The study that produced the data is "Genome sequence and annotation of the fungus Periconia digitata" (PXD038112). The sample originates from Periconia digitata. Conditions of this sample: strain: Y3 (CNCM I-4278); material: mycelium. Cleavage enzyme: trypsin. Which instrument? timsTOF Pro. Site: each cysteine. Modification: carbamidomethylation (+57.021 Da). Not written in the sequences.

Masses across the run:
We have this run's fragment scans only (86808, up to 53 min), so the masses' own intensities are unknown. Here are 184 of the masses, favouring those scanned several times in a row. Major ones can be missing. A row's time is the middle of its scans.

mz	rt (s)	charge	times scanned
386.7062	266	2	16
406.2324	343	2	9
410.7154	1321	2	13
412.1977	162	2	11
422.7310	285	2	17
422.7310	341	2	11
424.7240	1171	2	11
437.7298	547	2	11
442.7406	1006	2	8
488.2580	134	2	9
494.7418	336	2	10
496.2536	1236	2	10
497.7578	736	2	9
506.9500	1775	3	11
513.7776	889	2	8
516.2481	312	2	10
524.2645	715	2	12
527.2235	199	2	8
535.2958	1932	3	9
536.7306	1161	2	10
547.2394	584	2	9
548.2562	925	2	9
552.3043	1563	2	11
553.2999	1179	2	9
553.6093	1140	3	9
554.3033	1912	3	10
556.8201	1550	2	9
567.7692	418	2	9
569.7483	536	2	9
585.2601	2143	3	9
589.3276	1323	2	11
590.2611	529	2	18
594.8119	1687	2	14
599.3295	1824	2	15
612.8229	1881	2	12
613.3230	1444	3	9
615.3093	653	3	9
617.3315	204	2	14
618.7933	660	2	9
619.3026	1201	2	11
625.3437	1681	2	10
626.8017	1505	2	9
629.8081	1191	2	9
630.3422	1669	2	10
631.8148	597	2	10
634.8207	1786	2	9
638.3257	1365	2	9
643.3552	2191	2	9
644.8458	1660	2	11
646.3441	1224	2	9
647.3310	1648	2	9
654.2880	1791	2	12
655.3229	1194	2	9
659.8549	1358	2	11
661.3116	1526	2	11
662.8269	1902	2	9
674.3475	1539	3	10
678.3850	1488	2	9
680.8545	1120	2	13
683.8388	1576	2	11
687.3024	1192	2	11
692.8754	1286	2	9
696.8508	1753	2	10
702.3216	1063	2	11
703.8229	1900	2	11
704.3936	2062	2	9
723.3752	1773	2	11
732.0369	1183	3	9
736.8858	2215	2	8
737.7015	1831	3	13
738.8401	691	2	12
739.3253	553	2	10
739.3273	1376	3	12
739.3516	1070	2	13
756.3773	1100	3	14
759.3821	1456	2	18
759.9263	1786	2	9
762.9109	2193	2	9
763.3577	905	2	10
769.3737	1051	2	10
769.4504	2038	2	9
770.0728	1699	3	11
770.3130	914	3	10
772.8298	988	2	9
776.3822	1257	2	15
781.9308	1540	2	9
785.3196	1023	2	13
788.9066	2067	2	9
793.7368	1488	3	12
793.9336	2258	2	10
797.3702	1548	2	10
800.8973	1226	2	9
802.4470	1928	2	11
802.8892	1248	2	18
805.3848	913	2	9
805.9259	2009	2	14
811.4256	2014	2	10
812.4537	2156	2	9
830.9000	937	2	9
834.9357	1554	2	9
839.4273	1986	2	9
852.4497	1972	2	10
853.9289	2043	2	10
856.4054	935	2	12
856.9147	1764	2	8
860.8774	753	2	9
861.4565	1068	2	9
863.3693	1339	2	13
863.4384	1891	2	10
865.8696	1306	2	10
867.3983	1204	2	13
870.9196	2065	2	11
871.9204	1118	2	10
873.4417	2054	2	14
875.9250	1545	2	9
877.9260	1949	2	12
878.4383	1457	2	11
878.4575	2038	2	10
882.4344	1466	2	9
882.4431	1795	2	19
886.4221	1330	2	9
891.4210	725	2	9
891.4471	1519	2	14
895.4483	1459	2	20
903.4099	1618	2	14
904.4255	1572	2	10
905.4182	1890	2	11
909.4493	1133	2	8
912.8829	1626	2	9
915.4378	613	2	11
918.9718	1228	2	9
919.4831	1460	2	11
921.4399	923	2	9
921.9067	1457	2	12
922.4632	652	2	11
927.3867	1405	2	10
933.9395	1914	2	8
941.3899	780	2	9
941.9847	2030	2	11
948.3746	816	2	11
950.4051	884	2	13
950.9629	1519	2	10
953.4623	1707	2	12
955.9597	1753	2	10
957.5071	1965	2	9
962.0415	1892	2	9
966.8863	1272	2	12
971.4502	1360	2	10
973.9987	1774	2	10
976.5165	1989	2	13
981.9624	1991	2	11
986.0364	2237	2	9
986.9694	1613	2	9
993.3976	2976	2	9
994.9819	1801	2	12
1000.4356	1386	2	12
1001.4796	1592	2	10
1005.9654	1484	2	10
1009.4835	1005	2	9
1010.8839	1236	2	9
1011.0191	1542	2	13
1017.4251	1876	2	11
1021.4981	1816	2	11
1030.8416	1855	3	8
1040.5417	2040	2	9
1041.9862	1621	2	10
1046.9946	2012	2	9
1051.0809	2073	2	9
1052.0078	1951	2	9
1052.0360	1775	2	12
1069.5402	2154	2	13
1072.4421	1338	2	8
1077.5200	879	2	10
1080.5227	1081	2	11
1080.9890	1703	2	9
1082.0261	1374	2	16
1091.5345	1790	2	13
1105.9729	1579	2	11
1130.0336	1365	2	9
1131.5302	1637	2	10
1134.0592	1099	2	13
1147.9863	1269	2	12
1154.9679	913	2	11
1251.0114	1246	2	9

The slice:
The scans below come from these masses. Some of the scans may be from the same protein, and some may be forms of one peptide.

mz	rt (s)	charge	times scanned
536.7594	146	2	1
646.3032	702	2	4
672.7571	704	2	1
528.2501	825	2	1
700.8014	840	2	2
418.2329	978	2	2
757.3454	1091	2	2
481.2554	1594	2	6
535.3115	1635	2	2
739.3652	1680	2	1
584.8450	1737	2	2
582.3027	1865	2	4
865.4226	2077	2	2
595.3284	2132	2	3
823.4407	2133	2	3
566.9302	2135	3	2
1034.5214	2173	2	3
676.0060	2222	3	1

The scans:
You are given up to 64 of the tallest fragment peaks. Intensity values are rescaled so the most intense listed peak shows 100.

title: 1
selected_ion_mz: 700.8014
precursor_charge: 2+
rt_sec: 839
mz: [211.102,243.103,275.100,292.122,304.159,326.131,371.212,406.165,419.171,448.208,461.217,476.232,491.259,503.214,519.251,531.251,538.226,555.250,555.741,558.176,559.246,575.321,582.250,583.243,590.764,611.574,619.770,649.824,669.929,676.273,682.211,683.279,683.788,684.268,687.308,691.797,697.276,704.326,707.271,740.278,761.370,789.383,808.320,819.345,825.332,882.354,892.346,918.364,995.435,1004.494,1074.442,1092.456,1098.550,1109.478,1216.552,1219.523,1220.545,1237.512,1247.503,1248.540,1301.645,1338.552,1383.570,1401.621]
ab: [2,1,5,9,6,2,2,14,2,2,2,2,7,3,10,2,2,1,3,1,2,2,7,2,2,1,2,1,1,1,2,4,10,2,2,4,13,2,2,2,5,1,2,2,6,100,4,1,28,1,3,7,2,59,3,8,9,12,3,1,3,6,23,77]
Match: YQNLGQDYDER (99%)
Annotated peaks:
| m/z | ion |
|---|---|
| 882.354 | y7 |
| 1109.478 | y9 |
| 995.435 | y8 |
| 406.165 | b3 |
| 697.276 | y5 |
| 1237.512 | y10 |
| 519.251 | b4 |
| 292.122 | b2 |
| 1219.523 | y10-18 |
| 582.250 | y4 |
| 1092.456 | y9-17 |
| 491.259 | a4 |
| 825.332 | y6 |
| 304.159 | y2 |
| 275.100 | b2-17 |
| 691.797 | precursor-18^2+ |
| 704.326 | b6 |
| 819.345 | b7 |
| 687.308 | b6-17 |
| 808.320 | y6-17 |
| 559.246 | b5-17 |
| 555.250 | y9^2+ |

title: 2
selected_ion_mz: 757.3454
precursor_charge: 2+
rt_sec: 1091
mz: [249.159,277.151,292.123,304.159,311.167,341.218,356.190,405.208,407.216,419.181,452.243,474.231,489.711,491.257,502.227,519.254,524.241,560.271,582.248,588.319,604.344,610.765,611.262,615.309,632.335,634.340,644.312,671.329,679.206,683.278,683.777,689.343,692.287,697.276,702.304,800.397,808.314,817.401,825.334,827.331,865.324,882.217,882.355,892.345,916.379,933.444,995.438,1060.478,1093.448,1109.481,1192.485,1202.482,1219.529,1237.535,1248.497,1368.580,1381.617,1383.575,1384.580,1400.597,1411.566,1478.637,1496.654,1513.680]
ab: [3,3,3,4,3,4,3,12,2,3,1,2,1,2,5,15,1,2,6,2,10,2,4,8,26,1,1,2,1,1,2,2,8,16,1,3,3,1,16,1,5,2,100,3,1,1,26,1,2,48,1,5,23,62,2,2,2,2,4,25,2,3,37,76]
Relative to scan 1, the neutral mass is about 113.09 Da heavier. Shared peaks include that scan's y2, y4, y5, y6, y7, y8, y9 and y10. Moved by the same mass: that scan's b2 to 405.208 (b3 here), b3 to 519.254 (b4 here), b4 to 632.335 (b5 here), b6 to 817.401 (b7 here).
Match: IYQNLGQDYDER (99%)
Annotated peaks:
| m/z | ion |
|---|---|
| 882.355 | y7 |
| 1513.680 | precursor |
| 1237.535 | y10 |
| 1109.481 | y9 |
| 995.438 | y8 |
| 632.335 | b5 |
| 1400.597 | y11 |
| 1219.529 | y10-18 |
| 697.276 | y5 |
| 825.334 | y6 |
| 519.254 | b4 |
| 405.208 | b3 |
| 604.344 | a5 |
| 615.309 | b5-17 |
| 692.287 | y11-17^2+ |
| 582.248 | y4 |
| 865.324 | y7-17 |
| 502.227 | b4-17 |
| 304.159 | y2 |
| 419.181 | y3 |
| 249.159 | a2 |
| 808.314 | y6-17 |
| 800.397 | b7-17 |
| 277.151 | b2 |
| 356.190 | int QNL |
| 610.765 | y10-17^2+ |
| 491.257 | a4 |
| 1383.575 | y11-17 |
| 489.711 | y8-17^2+ |
| 817.401 | b7 |

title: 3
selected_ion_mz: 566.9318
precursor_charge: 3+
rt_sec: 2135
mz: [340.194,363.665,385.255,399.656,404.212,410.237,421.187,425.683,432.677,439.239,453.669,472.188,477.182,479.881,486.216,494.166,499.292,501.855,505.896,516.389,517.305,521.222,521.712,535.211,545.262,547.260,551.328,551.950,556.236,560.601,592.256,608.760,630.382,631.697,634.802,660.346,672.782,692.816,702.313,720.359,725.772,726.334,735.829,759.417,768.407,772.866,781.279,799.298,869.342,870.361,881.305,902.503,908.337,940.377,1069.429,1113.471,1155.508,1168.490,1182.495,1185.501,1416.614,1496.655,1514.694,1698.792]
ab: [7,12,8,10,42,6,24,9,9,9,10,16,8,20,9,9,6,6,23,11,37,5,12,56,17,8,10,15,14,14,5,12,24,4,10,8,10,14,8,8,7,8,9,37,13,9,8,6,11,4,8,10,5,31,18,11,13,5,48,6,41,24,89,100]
Match: AIVAQFDAAELITQR plus an iron(III) ion in place of three protons (+52.911 Da), site not determined (90%)
Annotated peaks:
| m/z | ion |
|---|---|
| 1698.792 | precursor |
| 1514.694 | y13 |
| 1182.495 | b11 |
| 517.305 | y4 |
| 940.377 | b9 |
| 1496.655 | y13-18 |
| 630.382 | y5 |
| 1069.429 | b10 |
| 608.760 | y10^2+ |
| 869.342 | b8 |
| 672.782 | y11^2+ |
| 781.279 | b7-17 |
| 499.292 | y4-18 |

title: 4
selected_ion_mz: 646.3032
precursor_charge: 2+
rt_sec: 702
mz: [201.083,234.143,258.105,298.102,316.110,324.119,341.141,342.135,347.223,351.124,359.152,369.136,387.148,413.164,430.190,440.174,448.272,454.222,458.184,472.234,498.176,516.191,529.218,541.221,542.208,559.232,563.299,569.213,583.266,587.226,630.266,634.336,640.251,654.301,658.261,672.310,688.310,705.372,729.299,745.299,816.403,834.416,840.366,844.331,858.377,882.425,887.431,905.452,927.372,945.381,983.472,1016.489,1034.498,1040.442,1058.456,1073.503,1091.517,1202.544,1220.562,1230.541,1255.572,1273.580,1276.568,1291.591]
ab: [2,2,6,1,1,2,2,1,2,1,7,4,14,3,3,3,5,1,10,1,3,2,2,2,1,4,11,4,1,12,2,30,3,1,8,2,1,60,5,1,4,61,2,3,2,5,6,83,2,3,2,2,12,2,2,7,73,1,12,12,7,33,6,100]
Match: AEGEAEAADTISK (99%)
Annotated peaks:
| m/z | ion |
|---|---|
| 1291.591 | precursor |
| 905.452 | y9 |
| 1091.517 | y11 |
| 834.416 | y8 |
| 705.372 | y7 |
| 634.336 | y6 |
| 387.148 | b4 |
| 1034.498 | y10 |
| 587.226 | b6 |
| 1220.562 | y12 |
| 563.299 | y5 |
| 458.184 | b5 |
| 658.261 | b7 |
| 1073.503 | y11-18 |
| 359.152 | a4 |
| 887.431 | y9-18 |
| 258.105 | b3 |
| 448.272 | y4 |
| 729.299 | b8 |
| 816.403 | y8-18 |
| 569.213 | b6-18 |
| 369.136 | b4-18 |
| 559.232 | a6 |
| 844.331 | b9 |
| 640.251 | b7-18 |
| 430.190 | a5 |
| 945.381 | b10 |
| 440.174 | b5-18 |
| 630.266 | a7 |
| 1040.442 | b11-18 |
| 1058.456 | b11 |
| 927.372 | b10-18 |
| 347.223 | y3 |
| 234.143 | y2 |
| 1016.489 | y10-18 |
| 201.083 | b2 |
| 298.102 | int EGE-18 |
| 316.110 | int EGE |
| 1202.544 | y12-18 |

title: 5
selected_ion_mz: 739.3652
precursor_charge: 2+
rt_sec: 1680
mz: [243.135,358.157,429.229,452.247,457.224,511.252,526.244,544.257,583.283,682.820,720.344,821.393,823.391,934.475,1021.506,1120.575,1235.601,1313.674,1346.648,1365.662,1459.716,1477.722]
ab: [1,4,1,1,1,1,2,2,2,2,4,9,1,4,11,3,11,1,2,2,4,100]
Match: LEDVSITHMTFGK (99%)
Annotated peaks:
| m/z | ion |
|---|---|
| 1477.722 | precursor |
| 1021.506 | y9 |
| 1235.601 | y11 |
| 821.393 | y7 |
| 934.475 | y8 |
| 720.344 | y6 |
| 358.157 | b3 |
| 1120.575 | y10 |
| 682.820 | y12^2+ |
| 583.283 | y5 |
| 526.244 | b5-18 |
| 544.257 | b5 |
| 457.224 | b4 |
| 429.229 | a4 |
| 452.247 | y4 |
| 243.135 | b2 |
| 511.252 | y9^2+ |

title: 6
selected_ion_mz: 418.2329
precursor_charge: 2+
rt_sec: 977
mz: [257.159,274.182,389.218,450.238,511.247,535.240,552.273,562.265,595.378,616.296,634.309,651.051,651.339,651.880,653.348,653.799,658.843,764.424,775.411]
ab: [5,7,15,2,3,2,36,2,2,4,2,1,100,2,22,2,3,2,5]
Match: AIVYDVR (99%)
Annotated peaks:
| m/z | ion |
|---|---|
| 651.339 | y5 |
| 552.273 | y4 |
| 389.218 | y3 |
| 274.182 | y2 |
| 257.159 | y2-17 |
| 634.309 | y5-17 |
| 764.424 | y6 |
| 535.240 | y4-17 |

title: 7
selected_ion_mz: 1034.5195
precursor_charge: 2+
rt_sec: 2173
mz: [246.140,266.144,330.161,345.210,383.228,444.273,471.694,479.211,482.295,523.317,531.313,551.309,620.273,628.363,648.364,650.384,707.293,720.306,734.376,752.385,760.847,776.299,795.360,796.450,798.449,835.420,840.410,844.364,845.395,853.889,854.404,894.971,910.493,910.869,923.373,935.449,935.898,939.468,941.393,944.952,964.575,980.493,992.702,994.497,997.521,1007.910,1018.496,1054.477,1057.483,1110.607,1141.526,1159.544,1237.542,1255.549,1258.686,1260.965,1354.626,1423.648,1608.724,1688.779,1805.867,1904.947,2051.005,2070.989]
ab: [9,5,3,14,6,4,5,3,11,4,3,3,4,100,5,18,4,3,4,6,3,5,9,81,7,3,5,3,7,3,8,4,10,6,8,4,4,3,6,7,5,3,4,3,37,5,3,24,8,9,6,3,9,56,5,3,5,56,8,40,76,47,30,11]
Match: not identified

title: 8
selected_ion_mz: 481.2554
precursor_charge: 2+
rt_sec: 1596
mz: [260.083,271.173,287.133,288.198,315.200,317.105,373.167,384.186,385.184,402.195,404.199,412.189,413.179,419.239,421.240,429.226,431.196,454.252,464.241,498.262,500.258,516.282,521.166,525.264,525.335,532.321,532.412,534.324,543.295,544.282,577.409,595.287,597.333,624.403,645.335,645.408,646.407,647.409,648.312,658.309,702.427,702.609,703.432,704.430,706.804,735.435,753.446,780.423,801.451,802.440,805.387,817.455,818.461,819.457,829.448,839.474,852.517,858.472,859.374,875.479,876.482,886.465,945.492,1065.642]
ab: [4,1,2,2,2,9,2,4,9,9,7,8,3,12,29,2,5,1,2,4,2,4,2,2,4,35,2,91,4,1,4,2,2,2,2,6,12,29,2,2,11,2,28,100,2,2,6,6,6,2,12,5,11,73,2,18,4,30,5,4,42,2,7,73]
Match: SGDGLIMIR (90%)
Annotated peaks:
| m/z | ion |
|---|---|
| 532.321 | y4 |
| 419.239 | y3 |
| 702.427 | y6 |
| 317.105 | b4 |
| 412.189 | b5-18 |
| 645.408 | y5 |
| 817.455 | y7 |
| 260.083 | b3 |
| 429.226 | y8-17^2+ |
| 525.264 | b6-18 |
| 288.198 | y2 |
| 271.173 | y2-17 |

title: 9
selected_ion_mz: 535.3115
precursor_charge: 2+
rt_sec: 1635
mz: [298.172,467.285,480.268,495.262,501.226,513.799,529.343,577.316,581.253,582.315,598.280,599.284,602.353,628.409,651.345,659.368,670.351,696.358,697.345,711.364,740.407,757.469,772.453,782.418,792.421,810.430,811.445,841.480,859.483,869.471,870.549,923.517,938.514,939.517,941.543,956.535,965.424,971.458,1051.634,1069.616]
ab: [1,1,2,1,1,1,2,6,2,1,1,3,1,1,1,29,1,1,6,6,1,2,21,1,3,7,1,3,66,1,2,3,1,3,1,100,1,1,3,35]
Match: LPSIGNEVLK (99%)
Annotated peaks:
| m/z | ion |
|---|---|
| 956.535 | y9 |
| 859.483 | y8 |
| 1069.616 | precursor |
| 659.368 | y6 |
| 772.453 | y7 |
| 810.430 | b8 |
| 711.364 | b7 |
| 939.517 | y9-17 |
| 923.517 | b9 |
| 841.480 | y8-18 |
| 792.421 | b8-18 |
| 602.353 | y5 |
| 598.280 | int PSIGNE |
| 582.315 | b6 |
| 938.514 | y9-18 |
| 298.172 | b3 |

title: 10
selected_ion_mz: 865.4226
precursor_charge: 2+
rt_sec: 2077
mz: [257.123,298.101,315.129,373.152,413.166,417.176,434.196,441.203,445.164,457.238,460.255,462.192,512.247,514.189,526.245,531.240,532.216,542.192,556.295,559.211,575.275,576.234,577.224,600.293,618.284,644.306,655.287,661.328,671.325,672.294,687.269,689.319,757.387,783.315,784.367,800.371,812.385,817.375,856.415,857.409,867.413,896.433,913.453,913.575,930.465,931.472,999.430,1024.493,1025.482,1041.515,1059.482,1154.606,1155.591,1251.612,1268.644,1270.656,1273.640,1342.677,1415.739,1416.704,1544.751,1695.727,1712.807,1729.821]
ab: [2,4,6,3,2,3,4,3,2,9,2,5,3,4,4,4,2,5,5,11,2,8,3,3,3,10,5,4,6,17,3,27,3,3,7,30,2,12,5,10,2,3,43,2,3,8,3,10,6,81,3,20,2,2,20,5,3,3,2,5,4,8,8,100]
Match: ANEFNIQLEDVSITH (99%)
Annotated peaks:
| m/z | ion |
|---|---|
| 1729.821 | precursor |
| 1041.515 | y9 |
| 913.453 | y8 |
| 800.371 | y7 |
| 689.319 | b6 |
| 1268.644 | y11 |
| 1154.606 | y10 |
| 672.294 | b6-17 |
| 817.375 | b7 |
| 559.211 | b5-17 |
| 1024.493 | y9-17 |
| 457.238 | y4 |
| 576.234 | b5 |
| 671.325 | y6 |
| 315.129 | b3 |
| 856.415 | precursor-18^2+ |
| 462.192 | b4 |
| 556.295 | y5 |
| 661.328 | a6 |
| 1544.751 | y13 |
| 298.101 | b3-17 |
| 930.465 | b8 |
| 512.247 | y9-18^2+ |
| 445.164 | b4-17 |
| 257.123 | y2 |
| 1415.739 | y12 |
| 1251.612 | y11-17 |

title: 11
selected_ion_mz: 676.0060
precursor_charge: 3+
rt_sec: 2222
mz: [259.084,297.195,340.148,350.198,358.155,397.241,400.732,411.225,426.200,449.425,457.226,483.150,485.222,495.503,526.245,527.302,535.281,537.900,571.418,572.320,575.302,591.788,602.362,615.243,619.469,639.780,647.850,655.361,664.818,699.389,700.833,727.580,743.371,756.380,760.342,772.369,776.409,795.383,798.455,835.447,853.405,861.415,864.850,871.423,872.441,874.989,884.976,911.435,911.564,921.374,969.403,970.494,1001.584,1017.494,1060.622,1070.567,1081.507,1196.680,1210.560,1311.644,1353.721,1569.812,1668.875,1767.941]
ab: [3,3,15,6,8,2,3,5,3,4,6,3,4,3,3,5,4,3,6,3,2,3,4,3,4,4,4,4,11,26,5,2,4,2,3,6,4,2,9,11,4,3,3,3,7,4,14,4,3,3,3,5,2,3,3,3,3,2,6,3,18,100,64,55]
Match: EEVVSEGTHFLVPWLQR (90%)
Annotated peaks:
| m/z | ion |
|---|---|
| 1569.812 | y13 |
| 1668.875 | y14 |
| 1767.941 | y15 |
| 699.389 | y5 |
| 1353.721 | y11 |
| 340.148 | b3-18 |
| 798.455 | y6 |
| 358.155 | b3 |
| 350.198 | y5^2+ |
| 457.226 | b4 |
| 1210.560 | b11-18 |
| 776.409 | y13-18^2+ |
| 526.245 | b5-18 |

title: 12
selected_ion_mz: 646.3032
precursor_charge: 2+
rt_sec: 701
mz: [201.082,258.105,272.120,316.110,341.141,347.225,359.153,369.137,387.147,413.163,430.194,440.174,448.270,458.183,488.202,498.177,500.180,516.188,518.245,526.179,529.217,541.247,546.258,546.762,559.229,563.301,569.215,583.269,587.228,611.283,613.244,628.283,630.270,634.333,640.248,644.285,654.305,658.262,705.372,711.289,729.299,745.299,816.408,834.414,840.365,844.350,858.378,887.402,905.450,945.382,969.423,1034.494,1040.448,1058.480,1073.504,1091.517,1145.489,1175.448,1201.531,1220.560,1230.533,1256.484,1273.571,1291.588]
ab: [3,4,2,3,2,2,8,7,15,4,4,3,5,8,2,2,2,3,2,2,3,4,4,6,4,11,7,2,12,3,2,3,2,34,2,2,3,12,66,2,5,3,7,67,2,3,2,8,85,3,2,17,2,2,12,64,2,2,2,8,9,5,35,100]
The same precursor as scan 4 and at about the same time. Shared peaks include that scan's y5, y6, y7, y8, y9, y10, y11 and y12.
Match: AEGEAEAADTISK (99%)
Annotated peaks:
| m/z | ion |
|---|---|
| 1291.588 | precursor |
| 905.450 | y9 |
| 834.414 | y8 |
| 705.372 | y7 |
| 1091.517 | y11 |
| 634.333 | y6 |
| 1034.494 | y10 |
| 387.147 | b4 |
| 587.228 | b6 |
| 1073.504 | y11-18 |
| 658.262 | b7 |
| 563.301 | y5 |
| 1220.560 | y12 |
| 458.183 | b5 |
| 359.153 | a4 |
| 816.408 | y8-18 |
| 369.137 | b4-18 |
| 569.215 | b6-18 |
| 729.299 | b8 |
| 448.270 | y4 |
| 559.229 | a6 |
| 258.105 | b3 |
| 546.258 | y11^2+ |
| 440.174 | b5-18 |
| 945.382 | b10 |
| 316.110 | int EGE |
| 201.082 | b2 |
| 630.270 | a7 |
| 640.248 | b7-18 |
| 1145.489 | b12 |
| 1040.448 | b11-18 |
| 347.225 | y3 |
| 272.120 | int AEA |
| 711.289 | b8-18 |

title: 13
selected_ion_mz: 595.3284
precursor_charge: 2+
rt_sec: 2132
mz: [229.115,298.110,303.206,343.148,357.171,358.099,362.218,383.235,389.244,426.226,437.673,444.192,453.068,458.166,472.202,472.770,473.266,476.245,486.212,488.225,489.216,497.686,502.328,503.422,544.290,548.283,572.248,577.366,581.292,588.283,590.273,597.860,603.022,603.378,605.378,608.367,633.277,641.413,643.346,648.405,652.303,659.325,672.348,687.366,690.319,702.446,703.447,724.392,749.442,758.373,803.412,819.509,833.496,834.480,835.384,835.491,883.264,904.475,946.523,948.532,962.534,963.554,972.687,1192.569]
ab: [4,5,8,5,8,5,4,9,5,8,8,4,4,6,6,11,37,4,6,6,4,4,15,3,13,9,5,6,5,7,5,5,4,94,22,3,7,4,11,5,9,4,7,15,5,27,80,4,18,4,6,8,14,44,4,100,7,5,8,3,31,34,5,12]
Match: DLQMVTLTLR (99%)
Annotated peaks:
| m/z | ion |
|---|---|
| 603.378 | y5 |
| 702.446 | y6 |
| 502.328 | y4 |
| 833.496 | y7 |
| 472.770 | y8-17^2+ |
| 357.171 | b3 |
| 488.225 | b4 |
| 389.244 | y3 |
| 229.115 | b2 |

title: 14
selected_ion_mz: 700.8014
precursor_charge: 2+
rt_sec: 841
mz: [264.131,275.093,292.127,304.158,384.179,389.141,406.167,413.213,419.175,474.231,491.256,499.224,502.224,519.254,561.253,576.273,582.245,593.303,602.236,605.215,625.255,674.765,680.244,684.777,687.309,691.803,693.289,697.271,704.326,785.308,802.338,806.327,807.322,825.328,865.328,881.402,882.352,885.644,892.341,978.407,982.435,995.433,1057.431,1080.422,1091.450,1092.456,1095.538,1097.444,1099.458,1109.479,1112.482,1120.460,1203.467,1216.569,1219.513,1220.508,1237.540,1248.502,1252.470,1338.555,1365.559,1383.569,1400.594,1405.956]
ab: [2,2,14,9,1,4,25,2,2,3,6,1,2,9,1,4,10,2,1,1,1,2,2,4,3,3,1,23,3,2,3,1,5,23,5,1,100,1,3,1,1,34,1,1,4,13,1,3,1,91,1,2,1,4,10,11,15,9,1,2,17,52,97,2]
Same precursor as scan 1 and at about the same time. Shared peaks include scan 1's b6, y2, y4, y5, y6, y7, y8 and y9.
Match: YQNLGQDYDER (99%)
Annotated peaks:
| m/z | ion |
|---|---|
| 882.352 | y7 |
| 1400.594 | precursor |
| 1109.479 | y9 |
| 995.433 | y8 |
| 406.167 | b3 |
| 825.328 | y6 |
| 697.271 | y5 |
| 1237.540 | y10 |
| 292.127 | b2 |
| 1092.456 | y9-17 |
| 1220.508 | y10-17 |
| 1219.513 | y10-18 |
| 582.245 | y4 |
| 304.158 | y2 |
| 519.254 | b4 |
| 491.256 | a4 |
| 865.328 | y7-17 |
| 807.322 | y6-18 |
| 576.273 | b5 |
| 389.141 | b3-17 |
| 1091.450 | y9-18 |
| 691.803 | precursor-18^2+ |
| 1097.444 | b9 |
| 704.326 | b6 |
| 802.338 | b7-17 |
| 687.309 | b6-17 |
| 680.244 | y5-17 |
| 502.224 | b4-17 |
| 264.131 | a2 |
| 413.213 | int QNLG |
| 982.435 | b8 |
| 978.407 | y8-17 |
| 1080.422 | b9-17 |

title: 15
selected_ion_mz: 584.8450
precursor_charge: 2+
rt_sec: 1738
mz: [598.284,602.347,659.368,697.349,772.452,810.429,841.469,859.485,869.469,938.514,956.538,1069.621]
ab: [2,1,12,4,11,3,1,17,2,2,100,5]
Relative to scan 9, this peptide measures about 99.07 Da heavier. The peaks in common include scan 9's y5, y6, y7, y8 and y9. Shifted by that mass: scan 9's b7 to 810.429 (b8 here).
Match: VLPSIGNEVLK (99%)
Annotated peaks:
| m/z | ion |
|---|---|
| 956.538 | y9 |
| 859.485 | y8 |
| 659.368 | y6 |
| 772.452 | y7 |
| 1069.621 | y10 |
| 810.429 | b8 |
| 598.284 | int PSIGNE |
| 602.347 | y5 |
| 841.469 | y8-18 |

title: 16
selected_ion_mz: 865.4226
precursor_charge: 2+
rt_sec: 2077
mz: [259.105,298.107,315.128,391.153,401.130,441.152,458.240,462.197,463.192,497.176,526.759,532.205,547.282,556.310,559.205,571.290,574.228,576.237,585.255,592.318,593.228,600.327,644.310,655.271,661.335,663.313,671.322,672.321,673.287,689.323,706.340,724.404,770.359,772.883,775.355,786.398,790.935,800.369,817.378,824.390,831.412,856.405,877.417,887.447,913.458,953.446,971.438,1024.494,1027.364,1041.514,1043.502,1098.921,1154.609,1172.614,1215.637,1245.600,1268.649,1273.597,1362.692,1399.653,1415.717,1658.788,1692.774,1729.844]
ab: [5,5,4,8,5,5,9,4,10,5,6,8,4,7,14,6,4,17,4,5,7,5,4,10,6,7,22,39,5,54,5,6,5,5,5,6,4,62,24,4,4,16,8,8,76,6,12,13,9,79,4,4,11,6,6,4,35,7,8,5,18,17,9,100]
Same precursor as scan 10 and at about the same time. The peaks in common include that scan's b6, b7, y7, y8, y9, y10, y11 and y12.
Match: ANEFNIQLEDVSITH (99%)
Annotated peaks:
| m/z | ion |
|---|---|
| 1041.514 | y9 |
| 913.458 | y8 |
| 800.369 | y7 |
| 689.323 | b6 |
| 1268.649 | y11 |
| 817.378 | b7 |
| 671.322 | b6-18 |
| 1415.717 | y12 |
| 576.237 | b5 |
| 1658.788 | y14 |
| 856.405 | precursor-18^2+ |
| 559.205 | b5-17 |
| 1024.494 | y9-17 |
| 1154.609 | y10 |
| 1273.597 | b11 |
| 556.310 | y5 |
| 298.107 | b3-17 |
| 772.883 | y13^2+ |
| 1245.600 | a11 |
| 462.197 | b4 |
| 315.128 | b3 |

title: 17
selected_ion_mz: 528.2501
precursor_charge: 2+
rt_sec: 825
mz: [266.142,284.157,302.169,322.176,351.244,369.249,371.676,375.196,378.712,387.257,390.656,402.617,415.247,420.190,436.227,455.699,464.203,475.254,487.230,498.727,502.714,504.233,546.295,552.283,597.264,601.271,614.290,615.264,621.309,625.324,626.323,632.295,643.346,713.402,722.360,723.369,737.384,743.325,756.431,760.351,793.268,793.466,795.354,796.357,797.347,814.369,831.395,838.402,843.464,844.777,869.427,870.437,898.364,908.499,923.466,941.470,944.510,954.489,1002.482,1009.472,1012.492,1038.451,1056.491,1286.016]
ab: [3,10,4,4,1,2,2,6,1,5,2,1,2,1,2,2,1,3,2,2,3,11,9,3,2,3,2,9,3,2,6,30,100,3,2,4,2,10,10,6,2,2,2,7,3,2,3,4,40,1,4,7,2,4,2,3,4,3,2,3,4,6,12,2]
Match: (-17.03)-QIAQQEAER (99%)
Annotated peaks:
| m/z | ion |
|---|---|
| 632.295 | y5 |
| 504.233 | y4 |
| 743.325 | y6-17 |
| 615.264 | y5-17 |
| 375.196 | y3 |
| 760.351 | y6 |
| 831.395 | y7 |
| 552.283 | b5 |
| 371.676 | y6-18^2+ |
| 614.290 | y5-18 |
| 814.369 | y7-17 |

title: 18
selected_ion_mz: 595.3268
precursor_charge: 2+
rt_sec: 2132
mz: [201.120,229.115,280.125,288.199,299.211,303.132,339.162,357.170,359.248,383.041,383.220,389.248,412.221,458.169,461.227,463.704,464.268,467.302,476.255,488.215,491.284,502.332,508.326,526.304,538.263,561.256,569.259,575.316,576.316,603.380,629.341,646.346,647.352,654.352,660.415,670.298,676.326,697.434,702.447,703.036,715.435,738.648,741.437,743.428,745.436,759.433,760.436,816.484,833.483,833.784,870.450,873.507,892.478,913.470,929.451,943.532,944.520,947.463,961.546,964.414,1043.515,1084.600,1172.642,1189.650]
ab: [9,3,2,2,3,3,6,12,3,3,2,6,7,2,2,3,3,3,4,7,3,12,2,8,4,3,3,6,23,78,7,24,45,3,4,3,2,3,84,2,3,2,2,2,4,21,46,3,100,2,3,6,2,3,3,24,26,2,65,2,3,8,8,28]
Same precursor as scan 13 and at about the same time. The peaks in common include scan 13's b2, b3, b4, y3, y4, y5, y6 and y7.
Match: DLQMVTLTLR (99%)
Annotated peaks:
| m/z | ion |
|---|---|
| 833.483 | y7 |
| 702.447 | y6 |
| 603.380 | y5 |
| 961.546 | y8 |
| 1189.650 | precursor |
| 944.520 | y8-17 |
| 943.532 | y8-18 |
| 357.170 | b3 |
| 502.332 | y4 |
| 201.120 | a2 |
| 488.215 | b4 |
| 339.162 | b3-18 |
| 389.248 | y3 |
| 229.115 | b2 |
| 288.199 | y2 |

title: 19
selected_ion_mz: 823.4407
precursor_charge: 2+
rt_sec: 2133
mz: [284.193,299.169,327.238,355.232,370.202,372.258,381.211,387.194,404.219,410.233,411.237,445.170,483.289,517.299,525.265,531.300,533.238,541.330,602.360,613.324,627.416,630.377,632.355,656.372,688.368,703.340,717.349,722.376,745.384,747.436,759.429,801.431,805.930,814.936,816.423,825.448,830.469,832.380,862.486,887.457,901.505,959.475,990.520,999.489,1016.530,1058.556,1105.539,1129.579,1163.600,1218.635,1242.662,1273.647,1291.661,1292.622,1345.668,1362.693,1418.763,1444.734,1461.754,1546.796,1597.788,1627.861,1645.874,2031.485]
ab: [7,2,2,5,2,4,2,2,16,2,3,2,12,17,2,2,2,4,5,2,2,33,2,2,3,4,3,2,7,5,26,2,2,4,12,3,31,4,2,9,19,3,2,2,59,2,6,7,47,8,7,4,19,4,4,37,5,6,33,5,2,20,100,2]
Compared with scan 3, this peptide measures about 52.91 Da lighter. Recurring here: that scan's y4. Moved by the same mass: that scan's b8 to 816.423, b9 to 887.457, b11 to 1129.579.
Match: AIVAQFDAAELITQR (99%)
Annotated peaks:
| m/z | ion |
|---|---|
| 1645.874 | precursor |
| 1016.530 | y9 |
| 1163.600 | y10 |
| 1362.693 | y12 |
| 1461.754 | y13 |
| 830.469 | y7 |
| 759.429 | y6 |
| 901.505 | y8 |
| 1291.661 | y11 |
| 517.299 | y4 |
| 404.219 | y3 |
| 483.289 | b5 |
| 816.423 | b8 |
| 887.457 | b9 |
| 284.193 | b3 |
| 745.384 | b7 |
| 1242.662 | b12 |
| 1129.579 | b11 |
| 1444.734 | y13-17 |
| 355.232 | b4 |
| 1345.668 | y12-17 |
| 1273.647 | y11-18 |
| 814.936 | precursor-17^2+ |
| 387.194 | y3-17 |
| 613.324 | b6-17 |
| 327.238 | a4 |
| 722.376 | y13-18^2+ |
| 299.169 | int VAQ |

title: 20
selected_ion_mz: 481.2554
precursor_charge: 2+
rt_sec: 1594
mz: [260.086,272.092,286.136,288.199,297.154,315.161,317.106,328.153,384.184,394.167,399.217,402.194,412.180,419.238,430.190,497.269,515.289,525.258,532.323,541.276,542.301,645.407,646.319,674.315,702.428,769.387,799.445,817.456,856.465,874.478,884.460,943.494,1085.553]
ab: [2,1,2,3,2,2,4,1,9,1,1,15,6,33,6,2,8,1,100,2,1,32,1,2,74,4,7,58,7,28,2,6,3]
Same precursor as scan 8 and at about the same time. Shared peaks include scan 8's b3, b4, y2, y3, y4, y5, y6 and y7.
Match: SGDGLIMIR (99%)
Annotated peaks:
| m/z | ion |
|---|---|
| 532.323 | y4 |
| 702.428 | y6 |
| 817.456 | y7 |
| 419.238 | y3 |
| 645.407 | y5 |
| 874.478 | y8 |
| 402.194 | a5 |
| 515.289 | y4-17 |
| 856.465 | y8-18 |
| 799.445 | y7-18 |
| 412.180 | b5-18 |
| 430.190 | b5 |
| 317.106 | b4 |
| 769.387 | b8-18 |
| 288.199 | y2 |
| 260.086 | b3 |
| 286.136 | int DGL |
| 674.315 | b7 |
| 525.258 | b6-18 |
| 646.319 | a7 |

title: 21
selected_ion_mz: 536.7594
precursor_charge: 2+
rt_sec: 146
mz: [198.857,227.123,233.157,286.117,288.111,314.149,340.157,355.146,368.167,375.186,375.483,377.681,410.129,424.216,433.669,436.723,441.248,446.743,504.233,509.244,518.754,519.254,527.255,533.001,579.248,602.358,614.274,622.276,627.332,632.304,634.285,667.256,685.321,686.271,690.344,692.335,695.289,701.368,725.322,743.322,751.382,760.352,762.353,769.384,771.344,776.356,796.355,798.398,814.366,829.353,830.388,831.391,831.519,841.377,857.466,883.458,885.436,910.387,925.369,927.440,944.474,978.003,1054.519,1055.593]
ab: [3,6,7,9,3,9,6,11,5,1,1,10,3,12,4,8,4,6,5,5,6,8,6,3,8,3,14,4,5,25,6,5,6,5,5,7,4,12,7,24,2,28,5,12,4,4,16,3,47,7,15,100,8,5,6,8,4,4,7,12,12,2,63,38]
Compared with scan 17, the neutral mass is about 17.02 Da heavier. Recurring here: scan 17's y4, y5, y6 and y7.
Match: QIAQQEAER (90%)
Annotated peaks:
| m/z | ion |
|---|---|
| 831.391 | y7 |
| 814.366 | y7-17 |
| 760.352 | y6 |
| 632.304 | y5 |
| 743.322 | y6-17 |
| 614.274 | y5-18 |
| 944.474 | y8 |
| 769.384 | b7 |
| 927.440 | y8-17 |
| 424.216 | b4-17 |
| 504.233 | y4 |
| 441.248 | b4 |
| 751.382 | b7-18 |

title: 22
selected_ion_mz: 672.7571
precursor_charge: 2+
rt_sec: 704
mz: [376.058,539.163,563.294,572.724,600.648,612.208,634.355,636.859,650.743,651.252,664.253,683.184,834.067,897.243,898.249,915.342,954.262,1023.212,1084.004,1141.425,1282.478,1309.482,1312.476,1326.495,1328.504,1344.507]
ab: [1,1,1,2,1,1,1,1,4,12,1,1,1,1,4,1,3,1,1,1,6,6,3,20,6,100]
Match: AEGEAEAADTISK and an iron(III) ion in place of three protons (+52.911 Da), position not fixed by the fragments (40%)
Annotated peaks:
| m/z | ion |
|---|---|
| 1344.507 | precursor |
| 572.724 | y11^2+ |
| 897.243 | b9 |
| 563.294 | y5 |
| 664.253 | precursor-17^2+ |

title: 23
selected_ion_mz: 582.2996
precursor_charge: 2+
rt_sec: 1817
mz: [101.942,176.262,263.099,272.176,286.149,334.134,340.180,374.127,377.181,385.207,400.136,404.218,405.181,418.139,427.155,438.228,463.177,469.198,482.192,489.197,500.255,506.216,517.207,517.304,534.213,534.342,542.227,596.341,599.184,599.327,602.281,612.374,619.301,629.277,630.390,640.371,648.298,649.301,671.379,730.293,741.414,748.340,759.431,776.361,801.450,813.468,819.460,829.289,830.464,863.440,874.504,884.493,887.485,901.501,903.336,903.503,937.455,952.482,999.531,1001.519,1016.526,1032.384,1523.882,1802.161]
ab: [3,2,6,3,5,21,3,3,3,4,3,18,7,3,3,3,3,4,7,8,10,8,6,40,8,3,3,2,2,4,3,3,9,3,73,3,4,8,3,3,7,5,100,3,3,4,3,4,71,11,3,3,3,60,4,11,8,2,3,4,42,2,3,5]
Compared with scan 19, this peptide measures about 482.28 Da lighter. The peaks in common include scan 19's y3, y4, y6, y7, y8 and y9. Shifted by that mass: that scan's b7 to 263.099 (b2 here), b8 to 334.134 (b3 here), b9 to 405.181 (b4 here).
Match: FDAAELITQR (99%)
Annotated peaks:
| m/z | ion |
|---|---|
| 759.431 | y6 |
| 630.390 | y5 |
| 830.464 | y7 |
| 901.501 | y8 |
| 1016.526 | y9 |
| 517.304 | y4 |
| 334.134 | b3 |
| 404.218 | y3 |
| 500.255 | y9-17^2+ |
| 534.213 | b5 |
| 506.216 | a5 |
| 405.181 | b4 |
| 741.414 | y6-18 |
| 263.099 | b2 |
| 286.149 | y2-17 |
| 385.207 | int AAEL |
| 629.277 | b6-18 |
| 377.181 | a4 |
| 612.374 | y5-18 |

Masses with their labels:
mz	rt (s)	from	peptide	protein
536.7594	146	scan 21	QIAQQEAER	Prohibitin (A0A9W4UQ39)
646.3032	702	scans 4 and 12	AEGEAEAADTISK	Prohibitin (A0A9W4UQ39)
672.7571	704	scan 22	AEGEAEAADTISK with an iron(III) ion in place of three protons (+52.911 Da) (unlocalised) (only a guess)	Prohibitin (A0A9W4UQ39), if the peptide is right
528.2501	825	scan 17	(-17.03)-QIAQQEAER	Prohibitin (A0A9W4UQ39)
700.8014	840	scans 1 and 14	YQNLGQDYDER	Prohibitin (A0A9W4UQ39)
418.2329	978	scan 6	AIVYDVR	Prohibitin (A0A9W4UQ39)
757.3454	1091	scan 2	IYQNLGQDYDER	Prohibitin (A0A9W4UQ39)
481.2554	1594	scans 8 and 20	SGDGLIMIR	Prohibitin (A0A9W4UQ39)
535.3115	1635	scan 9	LPSIGNEVLK	Prohibitin (A0A9W4UQ39)
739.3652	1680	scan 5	LEDVSITHMTFGK	Prohibitin (A0A9W4UQ39)
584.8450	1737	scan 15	VLPSIGNEVLK	Prohibitin (A0A9W4UQ39)
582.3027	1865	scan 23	FDAAELITQR	Prohibitin (A0A9W4UQ39)
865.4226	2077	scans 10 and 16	ANEFNIQLEDVSITH	Prohibitin (A0A9W4UQ39)
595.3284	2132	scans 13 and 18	DLQMVTLTLR	Prohibitin (A0A9W4UQ39)
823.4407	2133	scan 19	AIVAQFDAAELITQR	Prohibitin (A0A9W4UQ39)
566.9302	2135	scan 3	AIVAQFDAAELITQR plus an iron(III) ion in place of three protons (+52.911 Da), site not determined	Prohibitin (A0A9W4UQ39)
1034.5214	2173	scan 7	unassigned	-
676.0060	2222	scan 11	EEVVSEGTHFLVPWLQR	Prohibitin (A0A9W4UQ39)

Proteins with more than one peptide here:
- Scans 1, 2, 3, 4, 5, 6, 8, 9, 10, 11, 12, 13, 14, 15, 16, 17, 18, 19, 20, 21 and 23: 14 peptides of Prohibitin (PDIGIT_LOCUS14069, A0A9W4UQ39). These scans cover residues 45-68, 82-91, 104-141, 156-175, 185-193, 212-224 and 229-237 of its 279 residues. Scan 22 may belong here too.